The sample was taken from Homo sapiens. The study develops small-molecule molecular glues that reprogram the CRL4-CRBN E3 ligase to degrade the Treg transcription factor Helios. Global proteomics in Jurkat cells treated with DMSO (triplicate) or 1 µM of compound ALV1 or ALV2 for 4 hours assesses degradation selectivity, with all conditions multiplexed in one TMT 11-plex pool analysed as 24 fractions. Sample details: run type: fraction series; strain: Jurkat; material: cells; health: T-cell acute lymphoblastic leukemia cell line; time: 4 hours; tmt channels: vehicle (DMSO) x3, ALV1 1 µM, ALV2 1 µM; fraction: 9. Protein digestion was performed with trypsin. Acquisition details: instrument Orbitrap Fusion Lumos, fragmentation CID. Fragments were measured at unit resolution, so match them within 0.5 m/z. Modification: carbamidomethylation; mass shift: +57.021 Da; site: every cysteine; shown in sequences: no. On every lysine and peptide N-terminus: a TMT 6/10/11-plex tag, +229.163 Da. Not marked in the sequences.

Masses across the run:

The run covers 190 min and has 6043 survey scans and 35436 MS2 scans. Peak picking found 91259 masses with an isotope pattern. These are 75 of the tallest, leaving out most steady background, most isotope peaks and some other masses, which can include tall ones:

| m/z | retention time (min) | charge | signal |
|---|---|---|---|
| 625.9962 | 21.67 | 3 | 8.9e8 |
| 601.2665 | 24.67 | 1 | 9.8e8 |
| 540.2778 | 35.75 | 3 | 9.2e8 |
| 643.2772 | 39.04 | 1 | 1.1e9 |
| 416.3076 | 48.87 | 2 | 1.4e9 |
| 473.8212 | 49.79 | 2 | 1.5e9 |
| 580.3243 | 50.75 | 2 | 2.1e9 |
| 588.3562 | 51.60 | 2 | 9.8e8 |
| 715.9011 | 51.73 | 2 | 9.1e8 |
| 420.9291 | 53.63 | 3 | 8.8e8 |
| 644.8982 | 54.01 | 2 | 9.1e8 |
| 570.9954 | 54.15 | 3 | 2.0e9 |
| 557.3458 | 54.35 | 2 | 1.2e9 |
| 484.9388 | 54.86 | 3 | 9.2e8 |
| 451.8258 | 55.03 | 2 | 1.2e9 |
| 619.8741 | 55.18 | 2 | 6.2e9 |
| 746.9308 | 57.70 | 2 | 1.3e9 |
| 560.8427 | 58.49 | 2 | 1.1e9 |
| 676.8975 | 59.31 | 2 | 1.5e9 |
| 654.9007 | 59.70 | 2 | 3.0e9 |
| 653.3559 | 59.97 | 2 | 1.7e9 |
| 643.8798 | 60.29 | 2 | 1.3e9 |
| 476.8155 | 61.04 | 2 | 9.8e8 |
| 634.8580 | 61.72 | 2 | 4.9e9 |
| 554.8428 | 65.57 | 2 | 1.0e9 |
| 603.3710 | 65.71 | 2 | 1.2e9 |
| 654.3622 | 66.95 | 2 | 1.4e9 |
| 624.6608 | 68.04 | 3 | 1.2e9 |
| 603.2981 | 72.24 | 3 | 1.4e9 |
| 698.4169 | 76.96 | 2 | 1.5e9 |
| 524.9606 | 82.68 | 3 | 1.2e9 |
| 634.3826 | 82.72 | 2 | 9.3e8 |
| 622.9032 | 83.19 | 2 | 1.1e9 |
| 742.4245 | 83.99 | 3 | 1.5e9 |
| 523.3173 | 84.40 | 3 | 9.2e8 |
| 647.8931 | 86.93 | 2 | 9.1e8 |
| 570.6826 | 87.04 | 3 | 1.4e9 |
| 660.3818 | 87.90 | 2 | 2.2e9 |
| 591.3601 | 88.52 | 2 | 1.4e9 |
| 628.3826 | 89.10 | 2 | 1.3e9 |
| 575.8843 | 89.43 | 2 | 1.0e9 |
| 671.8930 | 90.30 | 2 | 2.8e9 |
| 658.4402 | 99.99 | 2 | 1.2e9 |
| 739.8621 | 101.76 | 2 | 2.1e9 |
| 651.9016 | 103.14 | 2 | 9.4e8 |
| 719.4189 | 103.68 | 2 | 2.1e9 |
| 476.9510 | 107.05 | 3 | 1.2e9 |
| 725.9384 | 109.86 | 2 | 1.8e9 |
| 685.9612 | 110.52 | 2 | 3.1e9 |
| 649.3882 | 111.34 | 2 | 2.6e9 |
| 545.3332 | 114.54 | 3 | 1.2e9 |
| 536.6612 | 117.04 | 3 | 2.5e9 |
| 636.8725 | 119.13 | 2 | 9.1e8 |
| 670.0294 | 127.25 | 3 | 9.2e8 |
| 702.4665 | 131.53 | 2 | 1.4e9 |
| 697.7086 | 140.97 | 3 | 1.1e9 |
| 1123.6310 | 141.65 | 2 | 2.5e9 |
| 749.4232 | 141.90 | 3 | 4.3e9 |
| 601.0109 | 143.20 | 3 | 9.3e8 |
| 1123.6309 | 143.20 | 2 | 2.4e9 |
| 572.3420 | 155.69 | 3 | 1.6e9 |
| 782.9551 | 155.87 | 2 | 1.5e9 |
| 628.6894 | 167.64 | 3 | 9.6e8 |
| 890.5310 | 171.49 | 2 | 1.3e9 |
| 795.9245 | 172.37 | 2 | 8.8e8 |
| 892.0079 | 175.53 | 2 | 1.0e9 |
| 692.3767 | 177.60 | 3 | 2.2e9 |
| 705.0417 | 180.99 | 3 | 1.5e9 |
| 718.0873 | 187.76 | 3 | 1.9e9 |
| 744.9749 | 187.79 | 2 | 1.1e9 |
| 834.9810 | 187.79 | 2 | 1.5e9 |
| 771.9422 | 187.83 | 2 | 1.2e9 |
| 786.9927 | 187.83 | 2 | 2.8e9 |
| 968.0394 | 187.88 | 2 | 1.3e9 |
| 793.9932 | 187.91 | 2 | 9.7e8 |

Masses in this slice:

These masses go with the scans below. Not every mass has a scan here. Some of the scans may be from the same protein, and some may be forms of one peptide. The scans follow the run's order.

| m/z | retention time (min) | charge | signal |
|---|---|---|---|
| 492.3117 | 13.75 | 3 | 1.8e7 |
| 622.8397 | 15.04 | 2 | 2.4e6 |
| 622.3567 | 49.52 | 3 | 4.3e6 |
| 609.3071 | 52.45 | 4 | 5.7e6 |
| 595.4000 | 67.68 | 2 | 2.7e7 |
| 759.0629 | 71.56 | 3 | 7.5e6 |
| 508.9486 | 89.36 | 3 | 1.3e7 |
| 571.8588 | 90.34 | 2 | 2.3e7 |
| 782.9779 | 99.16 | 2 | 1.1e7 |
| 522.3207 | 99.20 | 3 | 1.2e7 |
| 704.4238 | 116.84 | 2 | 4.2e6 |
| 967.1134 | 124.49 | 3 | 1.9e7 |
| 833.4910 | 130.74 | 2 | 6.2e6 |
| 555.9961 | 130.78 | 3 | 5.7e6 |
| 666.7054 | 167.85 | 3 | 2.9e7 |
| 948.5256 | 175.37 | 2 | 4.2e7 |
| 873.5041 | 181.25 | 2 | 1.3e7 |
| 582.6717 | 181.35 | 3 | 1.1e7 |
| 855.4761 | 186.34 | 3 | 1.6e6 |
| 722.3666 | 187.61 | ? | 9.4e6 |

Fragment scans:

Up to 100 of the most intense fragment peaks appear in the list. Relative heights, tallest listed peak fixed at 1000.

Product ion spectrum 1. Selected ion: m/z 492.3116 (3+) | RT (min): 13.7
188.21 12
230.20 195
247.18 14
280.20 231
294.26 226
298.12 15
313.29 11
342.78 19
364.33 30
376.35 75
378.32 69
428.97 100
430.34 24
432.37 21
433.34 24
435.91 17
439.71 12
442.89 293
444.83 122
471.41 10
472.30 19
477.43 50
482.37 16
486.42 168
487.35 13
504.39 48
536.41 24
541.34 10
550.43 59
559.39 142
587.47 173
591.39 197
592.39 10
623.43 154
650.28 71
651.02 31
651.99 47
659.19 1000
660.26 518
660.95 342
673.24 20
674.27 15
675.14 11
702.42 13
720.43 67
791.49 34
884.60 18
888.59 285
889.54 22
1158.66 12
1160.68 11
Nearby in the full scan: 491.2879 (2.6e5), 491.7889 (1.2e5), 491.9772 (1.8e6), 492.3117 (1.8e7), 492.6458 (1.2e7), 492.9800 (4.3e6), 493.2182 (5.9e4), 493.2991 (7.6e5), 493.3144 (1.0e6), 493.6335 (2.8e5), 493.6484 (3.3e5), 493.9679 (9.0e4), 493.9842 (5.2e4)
Sequence: KPAESQK
Confidence in the match: 99%
Peak labels:
442.89 b4^2+
888.59 y6
294.26 b1^2+
591.39 y3
587.47 b1
559.39 a1
444.83 y6^2+
376.35 y1
378.32 b3^2+
720.43 y4
550.43 b6^2+
477.43 b5-H2O^2+
504.39 y2
791.49 y5
889.54 y6 isotope
884.60 b4
592.39 y3 isotope

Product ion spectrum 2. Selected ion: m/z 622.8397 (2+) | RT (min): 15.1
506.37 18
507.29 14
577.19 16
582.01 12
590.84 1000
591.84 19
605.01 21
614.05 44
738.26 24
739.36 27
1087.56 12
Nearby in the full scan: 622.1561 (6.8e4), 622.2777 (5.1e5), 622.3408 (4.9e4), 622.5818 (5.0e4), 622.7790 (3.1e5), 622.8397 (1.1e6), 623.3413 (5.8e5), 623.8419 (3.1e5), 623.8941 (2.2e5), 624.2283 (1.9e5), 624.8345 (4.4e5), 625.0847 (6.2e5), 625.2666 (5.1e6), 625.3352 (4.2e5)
Sequence: QM[+15.9949]SYGGK
Confidence in the match: 60%
Not ruled out: something else 40%
Peak labels:
614.05 prec-H2O^2+
738.26 b4-NH3

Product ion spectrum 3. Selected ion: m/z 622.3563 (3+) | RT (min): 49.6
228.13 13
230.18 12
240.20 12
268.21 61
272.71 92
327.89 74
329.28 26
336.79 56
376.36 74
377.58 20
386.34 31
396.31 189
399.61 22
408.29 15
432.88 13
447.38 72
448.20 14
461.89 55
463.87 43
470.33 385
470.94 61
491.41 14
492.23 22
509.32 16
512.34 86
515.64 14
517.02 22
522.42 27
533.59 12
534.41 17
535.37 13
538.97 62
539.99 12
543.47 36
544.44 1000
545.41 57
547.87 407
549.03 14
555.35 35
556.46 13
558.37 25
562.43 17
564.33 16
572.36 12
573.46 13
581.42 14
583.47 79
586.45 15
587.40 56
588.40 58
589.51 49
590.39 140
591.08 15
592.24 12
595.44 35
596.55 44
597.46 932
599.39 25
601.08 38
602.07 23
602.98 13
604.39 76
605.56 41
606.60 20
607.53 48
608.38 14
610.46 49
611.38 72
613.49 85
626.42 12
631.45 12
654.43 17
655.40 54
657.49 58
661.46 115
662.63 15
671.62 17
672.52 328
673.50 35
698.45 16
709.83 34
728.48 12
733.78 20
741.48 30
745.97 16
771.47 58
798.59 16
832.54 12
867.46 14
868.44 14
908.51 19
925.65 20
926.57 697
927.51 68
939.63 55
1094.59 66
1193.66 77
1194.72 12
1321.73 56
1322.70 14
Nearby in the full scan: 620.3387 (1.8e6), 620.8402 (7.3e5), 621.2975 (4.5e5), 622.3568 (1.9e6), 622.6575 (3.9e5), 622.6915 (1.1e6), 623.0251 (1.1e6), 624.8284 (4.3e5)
Sequence: VPEADGQPAVQPAK
Confidence in the match: 99%
Peak labels:
544.44 y3
597.46 b10^2+
926.57 b7
547.87 b9^2+
470.33 y7^2+
672.52 y4
661.46 b11^2+
272.71 y3^2+
512.34 b8^2+
1193.66 b10
376.36 y1
447.38 y2
927.51 b7 isotope
1094.59 b9
538.97 b9-H2O^2+
771.47 y5
588.40 b10-H2O^2+
545.41 y3 isotope
1321.73 b11
336.79 y4^2+
939.63 y7
463.87 b7^2+
555.35 b3
673.50 y4 isotope
386.34 y5^2+
741.48 b5
329.28 b1
448.20 y2 isotope
1322.70 b11 isotope
556.46 b3 isotope
1194.72 b10 isotope

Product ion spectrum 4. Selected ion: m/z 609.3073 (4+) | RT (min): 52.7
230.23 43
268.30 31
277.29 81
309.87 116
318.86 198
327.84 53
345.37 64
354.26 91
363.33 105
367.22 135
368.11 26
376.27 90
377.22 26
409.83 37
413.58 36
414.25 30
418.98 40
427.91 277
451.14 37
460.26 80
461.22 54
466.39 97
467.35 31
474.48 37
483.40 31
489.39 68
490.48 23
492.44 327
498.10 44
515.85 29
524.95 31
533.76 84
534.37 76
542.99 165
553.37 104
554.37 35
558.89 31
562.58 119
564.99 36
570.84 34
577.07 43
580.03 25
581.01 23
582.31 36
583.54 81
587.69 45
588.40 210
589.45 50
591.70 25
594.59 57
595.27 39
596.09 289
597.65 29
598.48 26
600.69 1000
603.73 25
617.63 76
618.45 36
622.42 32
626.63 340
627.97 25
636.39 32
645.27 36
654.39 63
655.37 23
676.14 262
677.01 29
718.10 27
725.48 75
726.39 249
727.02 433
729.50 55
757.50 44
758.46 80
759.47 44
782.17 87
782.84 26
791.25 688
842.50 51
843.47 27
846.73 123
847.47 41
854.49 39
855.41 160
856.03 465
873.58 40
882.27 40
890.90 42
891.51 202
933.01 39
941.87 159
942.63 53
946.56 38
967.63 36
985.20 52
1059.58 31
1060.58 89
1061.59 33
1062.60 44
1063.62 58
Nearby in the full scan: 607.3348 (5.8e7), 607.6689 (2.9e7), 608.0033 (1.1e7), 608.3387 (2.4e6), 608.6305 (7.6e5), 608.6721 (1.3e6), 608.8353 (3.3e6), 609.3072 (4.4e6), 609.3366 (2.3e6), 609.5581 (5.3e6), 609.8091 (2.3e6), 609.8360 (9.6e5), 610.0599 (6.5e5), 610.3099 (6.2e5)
Sequence: HVSTAEETVQEEEREIYR
Confidence in the match: 99%
Peak labels:
791.25 y12^2+
626.63 y9^2+
492.44 b7^2+
427.91 b6^2+
676.14 y10^2+
726.39 y11^2+
542.99 b8^2+
855.41 y13^2+
941.87 y15^2+
367.22 b1
562.58 y8^2+
363.33 b5^2+
553.37 b3
466.39 b2
277.29 b3^2+
583.54 b9-H2O^2+
725.48 b5
654.39 b4
854.49 b6
554.37 b3 isotope
467.35 b2 isotope
368.11 b1 isotope
655.37 b4 isotope

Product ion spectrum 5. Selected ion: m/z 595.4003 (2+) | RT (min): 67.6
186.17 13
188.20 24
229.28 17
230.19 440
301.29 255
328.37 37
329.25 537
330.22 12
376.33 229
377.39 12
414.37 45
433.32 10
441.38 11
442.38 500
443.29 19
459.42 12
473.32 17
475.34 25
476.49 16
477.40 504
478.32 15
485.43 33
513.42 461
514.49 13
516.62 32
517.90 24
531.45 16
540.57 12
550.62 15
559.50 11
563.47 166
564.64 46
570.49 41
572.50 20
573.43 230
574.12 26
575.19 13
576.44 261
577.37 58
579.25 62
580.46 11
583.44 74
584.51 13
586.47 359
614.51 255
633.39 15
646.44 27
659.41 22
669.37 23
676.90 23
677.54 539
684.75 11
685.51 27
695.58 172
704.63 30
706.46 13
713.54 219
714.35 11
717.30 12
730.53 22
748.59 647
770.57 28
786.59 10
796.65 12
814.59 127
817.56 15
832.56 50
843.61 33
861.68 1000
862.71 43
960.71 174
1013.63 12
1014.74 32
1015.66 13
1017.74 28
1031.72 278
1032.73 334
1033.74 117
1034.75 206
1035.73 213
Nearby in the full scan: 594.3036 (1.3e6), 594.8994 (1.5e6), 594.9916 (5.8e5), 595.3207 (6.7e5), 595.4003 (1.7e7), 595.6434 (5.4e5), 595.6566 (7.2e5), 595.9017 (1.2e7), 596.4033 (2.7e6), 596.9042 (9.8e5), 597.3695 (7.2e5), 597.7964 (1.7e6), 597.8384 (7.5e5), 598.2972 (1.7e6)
Sequence: VLATVTK
Confidence in the match: 90%
Peak labels:
861.68 y6
748.59 y5
677.54 y4
329.25 b1
477.40 y2
442.38 b2
513.42 b3
586.47 prec-H2O^2+
576.44 y3
614.51 b4
301.29 a1
376.33 y1
713.54 b5
695.58 b5-H2O
814.59 b6
577.37 y3 isotope
414.37 a2
862.71 y6 isotope
843.61 y6-H2O
485.43 a3
685.51 a5
730.53 y5-H2O
659.41 y4-H2O
443.29 b2 isotope
478.32 y2 isotope
514.49 b3 isotope
377.39 y1 isotope
714.35 b5 isotope

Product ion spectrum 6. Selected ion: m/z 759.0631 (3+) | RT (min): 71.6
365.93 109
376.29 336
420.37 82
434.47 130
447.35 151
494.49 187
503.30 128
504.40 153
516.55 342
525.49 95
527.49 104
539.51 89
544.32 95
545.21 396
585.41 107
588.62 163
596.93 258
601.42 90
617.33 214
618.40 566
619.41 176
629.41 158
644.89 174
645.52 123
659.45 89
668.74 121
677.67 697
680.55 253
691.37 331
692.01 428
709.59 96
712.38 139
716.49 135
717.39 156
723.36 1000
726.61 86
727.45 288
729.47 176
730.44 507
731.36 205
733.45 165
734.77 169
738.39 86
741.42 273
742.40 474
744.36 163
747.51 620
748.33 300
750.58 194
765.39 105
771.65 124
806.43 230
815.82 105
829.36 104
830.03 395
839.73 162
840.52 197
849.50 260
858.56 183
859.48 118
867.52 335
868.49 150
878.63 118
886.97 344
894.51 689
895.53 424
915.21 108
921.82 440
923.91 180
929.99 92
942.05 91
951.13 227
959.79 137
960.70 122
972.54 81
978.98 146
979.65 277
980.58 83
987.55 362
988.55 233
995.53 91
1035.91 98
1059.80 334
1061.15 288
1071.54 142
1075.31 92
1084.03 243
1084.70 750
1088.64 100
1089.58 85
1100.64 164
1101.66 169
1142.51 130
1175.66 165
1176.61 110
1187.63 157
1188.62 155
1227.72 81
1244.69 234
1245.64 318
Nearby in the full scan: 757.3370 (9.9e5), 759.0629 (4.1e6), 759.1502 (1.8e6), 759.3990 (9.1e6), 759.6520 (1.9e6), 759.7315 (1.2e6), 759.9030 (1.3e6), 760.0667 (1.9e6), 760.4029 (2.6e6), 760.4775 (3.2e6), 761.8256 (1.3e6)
Sequence: SGEGGLQELSGHFENQK
Confidence in the match: 99%
Peak labels:
894.51 y5
747.51 y4
618.40 y3
730.44 b6
895.53 y5 isotope
987.55 b8
376.29 y1
691.37 b12^2+
748.33 y4 isotope
1244.69 b11
988.55 b8 isotope
617.33 b5
731.36 b6 isotope
840.52 b7-H2O
494.49 b8^2+
858.56 b7 or y13^2+
619.41 y3 isotope
729.47 y4-H2O
644.89 y9^2+
1175.66 y8
1100.64 b9
588.62 y8^2+
1187.63 b10
504.40 y2
1071.54 y7-NH3
712.38 b6-H2O
503.30 b3
1176.61 y8 isotope
1088.64 y7
709.59 y10^2+
601.42 y3-NH3
1089.58 y7 isotope

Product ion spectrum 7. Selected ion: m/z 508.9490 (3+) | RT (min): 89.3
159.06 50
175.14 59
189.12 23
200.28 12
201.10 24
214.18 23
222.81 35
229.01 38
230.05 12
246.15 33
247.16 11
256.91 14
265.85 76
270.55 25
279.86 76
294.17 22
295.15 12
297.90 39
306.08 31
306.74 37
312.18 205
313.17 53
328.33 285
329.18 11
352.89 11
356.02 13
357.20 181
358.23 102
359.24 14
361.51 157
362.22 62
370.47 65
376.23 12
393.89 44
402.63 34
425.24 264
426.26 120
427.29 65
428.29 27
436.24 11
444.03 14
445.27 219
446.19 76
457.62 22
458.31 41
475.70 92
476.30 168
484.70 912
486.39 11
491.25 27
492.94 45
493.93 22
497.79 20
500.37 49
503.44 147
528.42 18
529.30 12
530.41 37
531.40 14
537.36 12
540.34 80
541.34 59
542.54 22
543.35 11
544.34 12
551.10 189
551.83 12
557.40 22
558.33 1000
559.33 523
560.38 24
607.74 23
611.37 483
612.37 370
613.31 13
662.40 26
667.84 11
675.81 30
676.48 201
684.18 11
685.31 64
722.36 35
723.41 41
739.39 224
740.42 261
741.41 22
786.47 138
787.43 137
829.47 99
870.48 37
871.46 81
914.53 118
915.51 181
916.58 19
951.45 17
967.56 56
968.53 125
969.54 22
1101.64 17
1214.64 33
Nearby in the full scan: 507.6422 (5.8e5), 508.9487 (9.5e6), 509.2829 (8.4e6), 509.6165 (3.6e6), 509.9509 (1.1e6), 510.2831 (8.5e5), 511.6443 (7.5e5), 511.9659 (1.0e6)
Sequence: QSLPMQWLHR
Confidence in the match: 99%
Peak labels:
558.33 b3
484.70 y7^2+
611.37 y4
328.33 b4^2+
425.24 y3
739.39 y5
445.27 b2
312.18 y2
551.10 b7^2+
786.47 b5
914.53 b6
475.70 y7-NH3^2+ or y7-H2O^2+
540.34 b3-H2O
446.19 b2 isotope
175.14 y1
967.56 y7
159.06 immonium W
393.89 b5^2+
530.41 a3
870.48 y6
722.36 y5-NH3
675.81 b9^2+
294.17 y2-H2O

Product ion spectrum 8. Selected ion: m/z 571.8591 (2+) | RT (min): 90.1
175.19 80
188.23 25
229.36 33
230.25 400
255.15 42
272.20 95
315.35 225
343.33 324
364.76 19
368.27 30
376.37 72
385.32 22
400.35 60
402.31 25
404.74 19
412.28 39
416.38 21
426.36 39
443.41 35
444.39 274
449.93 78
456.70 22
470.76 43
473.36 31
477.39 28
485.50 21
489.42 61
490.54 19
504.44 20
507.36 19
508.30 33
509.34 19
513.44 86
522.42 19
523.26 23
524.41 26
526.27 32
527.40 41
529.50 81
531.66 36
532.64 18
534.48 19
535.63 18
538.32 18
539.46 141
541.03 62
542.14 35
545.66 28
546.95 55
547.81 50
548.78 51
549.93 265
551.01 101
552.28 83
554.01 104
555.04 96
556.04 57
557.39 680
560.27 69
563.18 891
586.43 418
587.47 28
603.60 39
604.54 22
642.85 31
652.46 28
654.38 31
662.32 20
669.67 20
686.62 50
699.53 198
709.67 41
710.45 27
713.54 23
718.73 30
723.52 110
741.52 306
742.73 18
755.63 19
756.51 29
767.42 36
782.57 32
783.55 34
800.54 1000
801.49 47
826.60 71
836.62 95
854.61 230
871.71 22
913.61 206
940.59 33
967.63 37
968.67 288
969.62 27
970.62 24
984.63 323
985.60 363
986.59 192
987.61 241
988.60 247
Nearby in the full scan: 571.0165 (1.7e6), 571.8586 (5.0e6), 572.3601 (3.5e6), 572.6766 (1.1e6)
Sequence: ITLPSINR
Confidence in the match: 99%
Peak labels:
800.54 y7
563.18 prec-H2O^2+
557.39 b3
586.43 y5
343.33 b1
741.52 b5
968.67 b7
444.39 b2
854.61 b6
315.35 a1
699.53 y6
539.46 b3-H2O
723.52 b5-H2O
272.20 y2-NH3
836.62 b6-H2O
529.50 a3
175.19 y1
826.60 a6
489.42 y4
801.49 y7 isotope
426.36 b2-H2O
782.57 y7-H2O
587.47 y5 isotope
969.62 b7 isotope
402.31 y3
713.54 a5
385.32 y3-NH3
416.38 a2
490.54 y4 isotope

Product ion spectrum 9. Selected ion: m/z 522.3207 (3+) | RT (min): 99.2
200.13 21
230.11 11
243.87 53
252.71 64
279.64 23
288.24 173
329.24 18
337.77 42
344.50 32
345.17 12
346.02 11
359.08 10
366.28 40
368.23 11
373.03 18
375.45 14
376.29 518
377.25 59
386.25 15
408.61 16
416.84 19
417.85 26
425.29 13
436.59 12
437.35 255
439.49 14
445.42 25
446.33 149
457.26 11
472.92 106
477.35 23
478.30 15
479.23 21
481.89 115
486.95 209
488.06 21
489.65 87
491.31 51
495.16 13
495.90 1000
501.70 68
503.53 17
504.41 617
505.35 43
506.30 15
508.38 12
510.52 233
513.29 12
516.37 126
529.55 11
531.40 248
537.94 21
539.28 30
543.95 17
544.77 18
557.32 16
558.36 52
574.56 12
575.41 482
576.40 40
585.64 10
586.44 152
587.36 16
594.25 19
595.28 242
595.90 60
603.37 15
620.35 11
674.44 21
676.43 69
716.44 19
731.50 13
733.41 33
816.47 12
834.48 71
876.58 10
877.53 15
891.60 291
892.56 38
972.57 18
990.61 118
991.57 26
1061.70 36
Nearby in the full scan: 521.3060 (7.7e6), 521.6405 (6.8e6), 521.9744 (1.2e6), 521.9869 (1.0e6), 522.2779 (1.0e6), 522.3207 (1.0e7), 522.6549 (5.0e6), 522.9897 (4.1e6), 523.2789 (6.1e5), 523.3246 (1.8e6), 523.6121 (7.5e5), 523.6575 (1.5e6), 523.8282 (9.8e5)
Sequence: LYGLGTGVAQK
Confidence in the match: 99%
Peak labels:
495.90 b8^2+
504.41 y2
376.29 y1
575.41 y3
891.60 b7
437.35 b7-H2O^2+
531.40 b9^2+
595.28 b10^2+
486.95 b8-H2O^2+
288.24 y3^2+
586.44 b10-H2O^2+
446.33 b7^2+
516.37 prec-H2O^3+
990.61 b8
834.48 b6
676.43 b4
252.71 y2^2+
377.25 y1 isotope
558.36 y3-NH3
505.35 y2 isotope
337.77 y4^2+
366.28 y5^2+
576.40 y3 isotope
892.56 b7 isotope
1061.70 b9
733.41 b5
417.85 b6^2+
991.57 b8 isotope
445.42 y7^2+
674.44 y4

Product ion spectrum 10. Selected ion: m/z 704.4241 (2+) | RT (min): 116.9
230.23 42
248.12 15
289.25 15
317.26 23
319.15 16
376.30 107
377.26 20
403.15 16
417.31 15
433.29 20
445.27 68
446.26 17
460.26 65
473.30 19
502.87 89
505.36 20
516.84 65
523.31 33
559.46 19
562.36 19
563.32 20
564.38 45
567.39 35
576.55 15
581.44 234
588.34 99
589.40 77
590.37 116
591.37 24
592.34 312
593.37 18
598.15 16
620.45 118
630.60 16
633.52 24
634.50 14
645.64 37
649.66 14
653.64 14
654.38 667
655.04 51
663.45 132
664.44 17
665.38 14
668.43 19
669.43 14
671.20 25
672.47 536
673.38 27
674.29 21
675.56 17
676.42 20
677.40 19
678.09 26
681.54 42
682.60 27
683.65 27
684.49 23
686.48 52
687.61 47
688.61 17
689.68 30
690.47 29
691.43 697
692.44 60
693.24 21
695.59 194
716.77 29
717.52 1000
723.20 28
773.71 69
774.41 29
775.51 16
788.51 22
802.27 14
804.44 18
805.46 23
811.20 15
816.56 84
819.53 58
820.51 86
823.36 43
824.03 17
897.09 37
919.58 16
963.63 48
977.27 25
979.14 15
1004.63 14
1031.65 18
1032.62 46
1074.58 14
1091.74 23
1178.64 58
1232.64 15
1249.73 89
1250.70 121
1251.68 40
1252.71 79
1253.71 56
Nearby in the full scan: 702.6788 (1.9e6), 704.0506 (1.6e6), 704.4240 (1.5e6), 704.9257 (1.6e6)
Sequence: SQFVPPFK
Confidence in the match: 99%
Peak labels:
717.52 y4
691.43 b4
592.34 b3
695.59 prec-H2O^2+
663.45 a4
620.45 y3
376.30 y1
816.56 y5
445.27 b2
692.44 b4 isotope
963.63 y6
1032.62 b7
564.38 a3
523.31 y2
317.26 b1
1091.74 y7
788.51 b5
377.26 y1 isotope
593.37 b3 isotope
446.26 b2 isotope

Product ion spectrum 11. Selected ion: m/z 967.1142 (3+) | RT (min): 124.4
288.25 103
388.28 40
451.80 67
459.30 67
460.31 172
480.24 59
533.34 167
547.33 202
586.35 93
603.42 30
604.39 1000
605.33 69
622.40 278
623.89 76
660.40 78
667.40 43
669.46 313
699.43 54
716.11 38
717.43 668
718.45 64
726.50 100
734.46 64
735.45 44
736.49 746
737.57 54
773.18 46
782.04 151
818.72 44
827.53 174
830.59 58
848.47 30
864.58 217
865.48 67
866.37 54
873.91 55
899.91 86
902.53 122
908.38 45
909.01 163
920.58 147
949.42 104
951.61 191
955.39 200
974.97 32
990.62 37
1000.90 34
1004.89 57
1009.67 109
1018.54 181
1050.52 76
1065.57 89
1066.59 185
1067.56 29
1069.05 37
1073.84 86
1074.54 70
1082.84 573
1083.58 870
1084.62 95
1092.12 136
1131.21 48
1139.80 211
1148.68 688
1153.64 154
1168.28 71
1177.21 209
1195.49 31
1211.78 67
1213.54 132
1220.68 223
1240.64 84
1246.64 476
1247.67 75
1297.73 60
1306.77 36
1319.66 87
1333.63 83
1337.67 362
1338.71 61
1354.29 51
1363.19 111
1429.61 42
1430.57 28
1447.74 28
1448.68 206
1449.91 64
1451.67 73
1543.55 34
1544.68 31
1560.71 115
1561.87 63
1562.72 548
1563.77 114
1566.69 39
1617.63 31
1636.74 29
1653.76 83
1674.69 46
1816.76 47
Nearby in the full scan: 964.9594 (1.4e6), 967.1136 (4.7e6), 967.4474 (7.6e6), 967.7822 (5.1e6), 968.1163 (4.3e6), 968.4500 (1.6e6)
Sequence: SAAYNPSYYSDNPSSDSFLGSGDLR
Confidence in the match: 99%
Peak labels:
604.39 y6
1083.58 b8
736.49 b5
1148.68 b19^2+
717.43 y7
1082.84 y20^2+
1562.72 b12
1246.64 b9
1337.67 y13
669.46 y13^2+
622.40 b4
1220.68 b21^2+
864.58 y8
1139.80 y21^2+ or b19-H2O^2+
1177.21 b20^2+
1448.68 b11
547.33 y5
951.61 y9
1066.59 y10
1018.54 b17^2+
827.53 y16^2+
460.31 y4
1153.64 y11
782.04 b12^2+
920.58 b7
1092.12 b18^2+
902.53 b7-H2O
1563.77 b12 isotope
1363.19 b24^2+
1009.67 b17-H2O^2+
288.25 y2
726.50 y14^2+
1084.62 b8 isotope
586.35 y6-H2O
1065.57 b8-H2O
1319.66 y13-H2O
899.91 y17-H2O^2+
1240.64 y12
1653.76 y16
1333.63 b10
660.40 y13-H2O^2+
1451.67 y14
605.33 y6 isotope
459.30 b3
865.48 y8 isotope
1338.71 y13 isotope
1297.73 b23-H2O^2+
830.59 b13^2+
873.91 b14^2+
737.57 b5 isotope
699.43 y7-H2O
1354.29 b24-H2O^2+
388.28 b2
1566.69 y15
990.62 y18^2+
1306.77 b23^2+
974.97 b16^2+
1636.74 y16-NH3
1067.56 y10 isotope

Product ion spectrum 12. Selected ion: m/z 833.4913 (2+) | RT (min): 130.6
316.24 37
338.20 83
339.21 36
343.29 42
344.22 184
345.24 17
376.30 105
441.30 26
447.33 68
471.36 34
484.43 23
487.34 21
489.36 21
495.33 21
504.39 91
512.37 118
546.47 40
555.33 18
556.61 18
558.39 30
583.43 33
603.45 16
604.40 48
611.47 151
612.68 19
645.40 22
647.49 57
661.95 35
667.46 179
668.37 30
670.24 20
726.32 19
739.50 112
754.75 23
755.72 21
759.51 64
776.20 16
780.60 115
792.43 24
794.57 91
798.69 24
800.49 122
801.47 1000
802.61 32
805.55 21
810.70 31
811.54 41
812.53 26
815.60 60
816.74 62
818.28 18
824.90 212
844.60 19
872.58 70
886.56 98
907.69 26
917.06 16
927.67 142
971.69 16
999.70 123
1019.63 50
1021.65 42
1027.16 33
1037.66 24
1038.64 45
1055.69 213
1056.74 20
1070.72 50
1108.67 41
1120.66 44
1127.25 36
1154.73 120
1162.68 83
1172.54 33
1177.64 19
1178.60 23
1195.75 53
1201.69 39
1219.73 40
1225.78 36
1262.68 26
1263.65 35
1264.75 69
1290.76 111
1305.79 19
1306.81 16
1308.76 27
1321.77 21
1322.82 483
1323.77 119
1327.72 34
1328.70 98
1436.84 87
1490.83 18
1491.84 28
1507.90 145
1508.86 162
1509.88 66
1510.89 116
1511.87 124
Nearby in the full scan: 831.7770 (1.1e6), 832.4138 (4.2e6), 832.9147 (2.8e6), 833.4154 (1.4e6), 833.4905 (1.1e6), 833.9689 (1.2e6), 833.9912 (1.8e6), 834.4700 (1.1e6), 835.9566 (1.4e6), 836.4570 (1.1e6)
Sequence: NPAVQFLYQK
Confidence in the match: 99%
Peak labels:
1322.82 y9
1055.69 y6
344.22 b1
667.46 y3
611.47 b4
927.67 y5
999.70 b7
1154.73 y7
1323.77 y9 isotope
512.37 b3
780.60 y4
739.50 b5
1290.76 b9
376.30 y1
886.56 b6
504.39 y2
1162.68 b8
1038.64 y6-NH3
316.24 a1
1225.78 y8
661.95 y9^2+
583.43 a4
668.37 y3 isotope
441.30 b2
1037.66 y6-H2O
484.43 a3
495.33 b3-NH3
487.34 y2-NH3
1056.74 y6 isotope

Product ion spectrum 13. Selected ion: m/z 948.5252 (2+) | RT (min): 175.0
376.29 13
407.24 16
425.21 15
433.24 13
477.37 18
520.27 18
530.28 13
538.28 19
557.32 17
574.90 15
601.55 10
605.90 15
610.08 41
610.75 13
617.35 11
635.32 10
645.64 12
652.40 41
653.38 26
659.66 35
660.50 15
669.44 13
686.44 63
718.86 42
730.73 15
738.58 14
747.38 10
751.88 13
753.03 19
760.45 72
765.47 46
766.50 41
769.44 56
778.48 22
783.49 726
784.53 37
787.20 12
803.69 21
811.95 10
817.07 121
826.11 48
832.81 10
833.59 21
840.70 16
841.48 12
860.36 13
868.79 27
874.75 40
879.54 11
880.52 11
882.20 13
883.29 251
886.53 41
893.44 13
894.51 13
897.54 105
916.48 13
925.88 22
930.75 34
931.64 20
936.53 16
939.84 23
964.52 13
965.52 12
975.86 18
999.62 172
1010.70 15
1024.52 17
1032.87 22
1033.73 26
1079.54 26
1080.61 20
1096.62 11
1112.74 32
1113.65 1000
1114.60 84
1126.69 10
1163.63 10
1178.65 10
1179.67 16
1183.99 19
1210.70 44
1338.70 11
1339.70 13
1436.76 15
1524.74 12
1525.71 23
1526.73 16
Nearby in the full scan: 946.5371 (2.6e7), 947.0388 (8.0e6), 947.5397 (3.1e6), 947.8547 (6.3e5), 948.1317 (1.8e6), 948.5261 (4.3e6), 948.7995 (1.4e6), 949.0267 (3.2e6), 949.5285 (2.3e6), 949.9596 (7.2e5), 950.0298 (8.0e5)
Sequence: YHGVSLLNPPETLNL
Confidence in the match: 99%
Peak labels:
1113.65 b8
783.49 y7
883.29 b14^2+
999.62 b7
817.07 b13-H2O^2+
897.54 y8
1114.60 b8 isotope
769.44 b12^2+
826.11 b13^2+
765.47 y7-H2O
886.53 b6
784.53 y7 isotope

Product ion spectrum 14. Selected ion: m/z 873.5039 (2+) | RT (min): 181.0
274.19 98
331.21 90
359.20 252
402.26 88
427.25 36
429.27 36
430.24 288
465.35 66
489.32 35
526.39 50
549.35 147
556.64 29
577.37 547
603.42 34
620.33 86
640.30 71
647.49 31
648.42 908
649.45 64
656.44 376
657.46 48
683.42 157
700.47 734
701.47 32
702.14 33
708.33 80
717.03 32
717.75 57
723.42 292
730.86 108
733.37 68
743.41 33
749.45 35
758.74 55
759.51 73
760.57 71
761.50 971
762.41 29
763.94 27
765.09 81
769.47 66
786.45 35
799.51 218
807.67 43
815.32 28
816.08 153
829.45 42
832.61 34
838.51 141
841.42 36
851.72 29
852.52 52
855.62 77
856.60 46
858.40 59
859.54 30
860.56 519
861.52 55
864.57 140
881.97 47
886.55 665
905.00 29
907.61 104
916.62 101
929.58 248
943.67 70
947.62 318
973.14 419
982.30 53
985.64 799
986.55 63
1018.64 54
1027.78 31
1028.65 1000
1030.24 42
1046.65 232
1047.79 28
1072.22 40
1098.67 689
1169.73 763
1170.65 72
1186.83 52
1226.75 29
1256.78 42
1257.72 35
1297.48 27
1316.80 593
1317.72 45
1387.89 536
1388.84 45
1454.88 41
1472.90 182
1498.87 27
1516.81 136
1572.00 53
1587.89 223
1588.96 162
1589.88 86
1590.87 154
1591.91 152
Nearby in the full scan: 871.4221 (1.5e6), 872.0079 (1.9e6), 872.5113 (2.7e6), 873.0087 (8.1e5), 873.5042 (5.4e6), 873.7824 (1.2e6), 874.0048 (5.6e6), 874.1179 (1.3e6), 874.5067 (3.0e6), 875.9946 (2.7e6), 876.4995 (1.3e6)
Sequence: EAFAIVSVPLSEVR
Confidence in the match: 99%
Peak labels:
1028.65 b8-H2O
761.50 b5
648.42 b4
985.64 y9
1169.73 y11
700.47 y6
1098.67 y10
886.55 y8
1316.80 y12
577.37 b3
1387.89 y13
860.56 b6
947.62 b7
430.24 b2
359.20 b1
929.58 b7-H2O
1046.65 b8
799.51 y7
1472.90 b12
683.42 y6-NH3
549.35 a3
864.57 prec-H2O^2+
274.19 y2
331.21 a1
402.26 a2
620.33 a4
1170.65 y11 isotope
649.45 b4 isotope
986.55 y9 isotope
861.52 b6 isotope
1018.64 a8
1572.00 b13
1388.84 y13 isotope
1317.72 y12 isotope
1256.78 b10
1454.88 b12-H2O
1257.72 b10 isotope
832.61 a6
603.42 y5
743.41 b5-H2O
701.47 y6 isotope
762.41 b5 isotope
1047.79 b8 isotope

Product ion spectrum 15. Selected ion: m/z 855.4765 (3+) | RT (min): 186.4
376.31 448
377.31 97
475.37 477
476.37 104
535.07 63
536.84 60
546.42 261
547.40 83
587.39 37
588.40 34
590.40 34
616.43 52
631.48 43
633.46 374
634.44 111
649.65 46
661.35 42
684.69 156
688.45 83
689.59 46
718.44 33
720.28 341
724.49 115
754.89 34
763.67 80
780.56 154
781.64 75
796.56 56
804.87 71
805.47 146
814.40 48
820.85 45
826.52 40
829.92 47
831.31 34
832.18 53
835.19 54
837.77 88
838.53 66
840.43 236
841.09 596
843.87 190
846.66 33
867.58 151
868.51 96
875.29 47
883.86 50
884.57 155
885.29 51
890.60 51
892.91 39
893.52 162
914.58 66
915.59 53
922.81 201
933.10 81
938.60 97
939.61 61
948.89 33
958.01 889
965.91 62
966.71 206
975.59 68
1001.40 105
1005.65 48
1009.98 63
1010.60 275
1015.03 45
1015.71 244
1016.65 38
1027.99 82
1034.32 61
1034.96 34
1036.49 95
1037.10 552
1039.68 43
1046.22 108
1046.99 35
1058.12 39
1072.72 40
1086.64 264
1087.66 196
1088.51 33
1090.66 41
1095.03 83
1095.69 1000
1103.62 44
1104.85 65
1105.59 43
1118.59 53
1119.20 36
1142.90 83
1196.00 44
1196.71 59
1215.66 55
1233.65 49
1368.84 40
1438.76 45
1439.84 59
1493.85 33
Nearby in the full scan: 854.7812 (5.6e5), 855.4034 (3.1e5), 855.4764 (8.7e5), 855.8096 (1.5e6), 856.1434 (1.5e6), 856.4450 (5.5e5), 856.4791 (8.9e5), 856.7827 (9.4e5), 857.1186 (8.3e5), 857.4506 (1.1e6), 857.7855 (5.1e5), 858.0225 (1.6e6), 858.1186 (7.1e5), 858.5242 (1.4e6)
Sequence: SWSAGPVTAPLAASTASFSAVK
Confidence in the match: 99%
Peak labels:
475.37 y2
376.31 y1
633.46 y4
720.28 b13^2+
1086.64 b9
546.42 y3
1015.71 b8
840.43 b16-H2O^2+
966.71 b18^2+
1087.66 b9 isotope
684.69 b12^2+
780.56 y5
867.58 y6
634.44 y4 isotope
476.37 y2 isotope
938.60 y7
377.31 y1 isotope
868.51 y6 isotope
1036.49 b20-H2O^2+
547.40 y3 isotope
1095.03 b21^2+
781.64 y5 isotope
914.58 b7
939.61 y7 isotope
616.43 y4-NH3
1438.76 b13
1039.68 y8
661.35 b4
1016.65 b8 isotope
590.40 b3
718.44 b5

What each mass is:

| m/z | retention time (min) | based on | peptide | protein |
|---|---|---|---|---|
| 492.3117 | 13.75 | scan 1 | KPAESQK | CCNA2 |
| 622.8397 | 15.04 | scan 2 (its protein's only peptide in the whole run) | QM[+15.9949]SYGGK (uncertain) | RBM7, if the peptide is right (rests on one peptide) |
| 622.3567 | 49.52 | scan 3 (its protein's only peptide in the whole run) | VPEADGQPAVQPAK | SLC38A10 (rests on one peptide) |
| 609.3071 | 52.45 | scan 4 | HVSTAEETVQEEEREIYR | SENP1 |
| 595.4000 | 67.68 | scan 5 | VLATVTK | - |
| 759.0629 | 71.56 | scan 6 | SGEGGLQELSGHFENQK | DBN1 |
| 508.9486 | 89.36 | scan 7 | QSLPMQWLHR | LTN1 |
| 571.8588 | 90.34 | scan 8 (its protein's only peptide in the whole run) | ITLPSINR | DDHD2 (rests on one peptide) |
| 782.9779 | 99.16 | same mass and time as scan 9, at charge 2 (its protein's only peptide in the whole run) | LYGLGTGVAQK | CNOT8 (rests on one peptide) |
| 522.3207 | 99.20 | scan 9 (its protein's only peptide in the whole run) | LYGLGTGVAQK | CNOT8 (rests on one peptide) |
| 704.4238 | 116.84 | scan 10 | SQFVPPFK | MDM1 |
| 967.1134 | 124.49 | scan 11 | SAAYNPSYYSDNPSSDSFLGSGDLR | SENP1 |
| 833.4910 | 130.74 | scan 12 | NPAVQFLYQK | LTN1 |
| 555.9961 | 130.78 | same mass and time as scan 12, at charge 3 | NPAVQFLYQK | LTN1 |
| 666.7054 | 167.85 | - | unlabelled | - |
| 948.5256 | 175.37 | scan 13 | YHGVSLLNPPETLNL | CCNA2 |
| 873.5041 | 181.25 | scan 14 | EAFAIVSVPLSEVR | ITPR2 |
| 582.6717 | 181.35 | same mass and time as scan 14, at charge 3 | EAFAIVSVPLSEVR | ITPR2 |
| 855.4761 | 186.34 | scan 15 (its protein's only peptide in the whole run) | SWSAGPVTAPLAASTASFSAVK | PRICKLE3 (rests on one peptide) |
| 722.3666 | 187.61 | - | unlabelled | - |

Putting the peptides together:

- Scans 1 and 13: 2 peptides of Cyclin-A2 (CCNA2, P20248). These scans cover residues 113-119 and 418-432 of its 432 residues.
- Scans 4 and 11: 2 peptides of Sentrin-specific protease 1 (SENP1, Q9P0U3). These scans cover residues 64-88 and 178-195 of its 644 residues.
- Scans 7 and 12: 2 peptides of E3 ubiquitin-protein ligase listerin (LTN1, O94822). These scans cover residues 656-665 and 959-968 of its 1766 residues.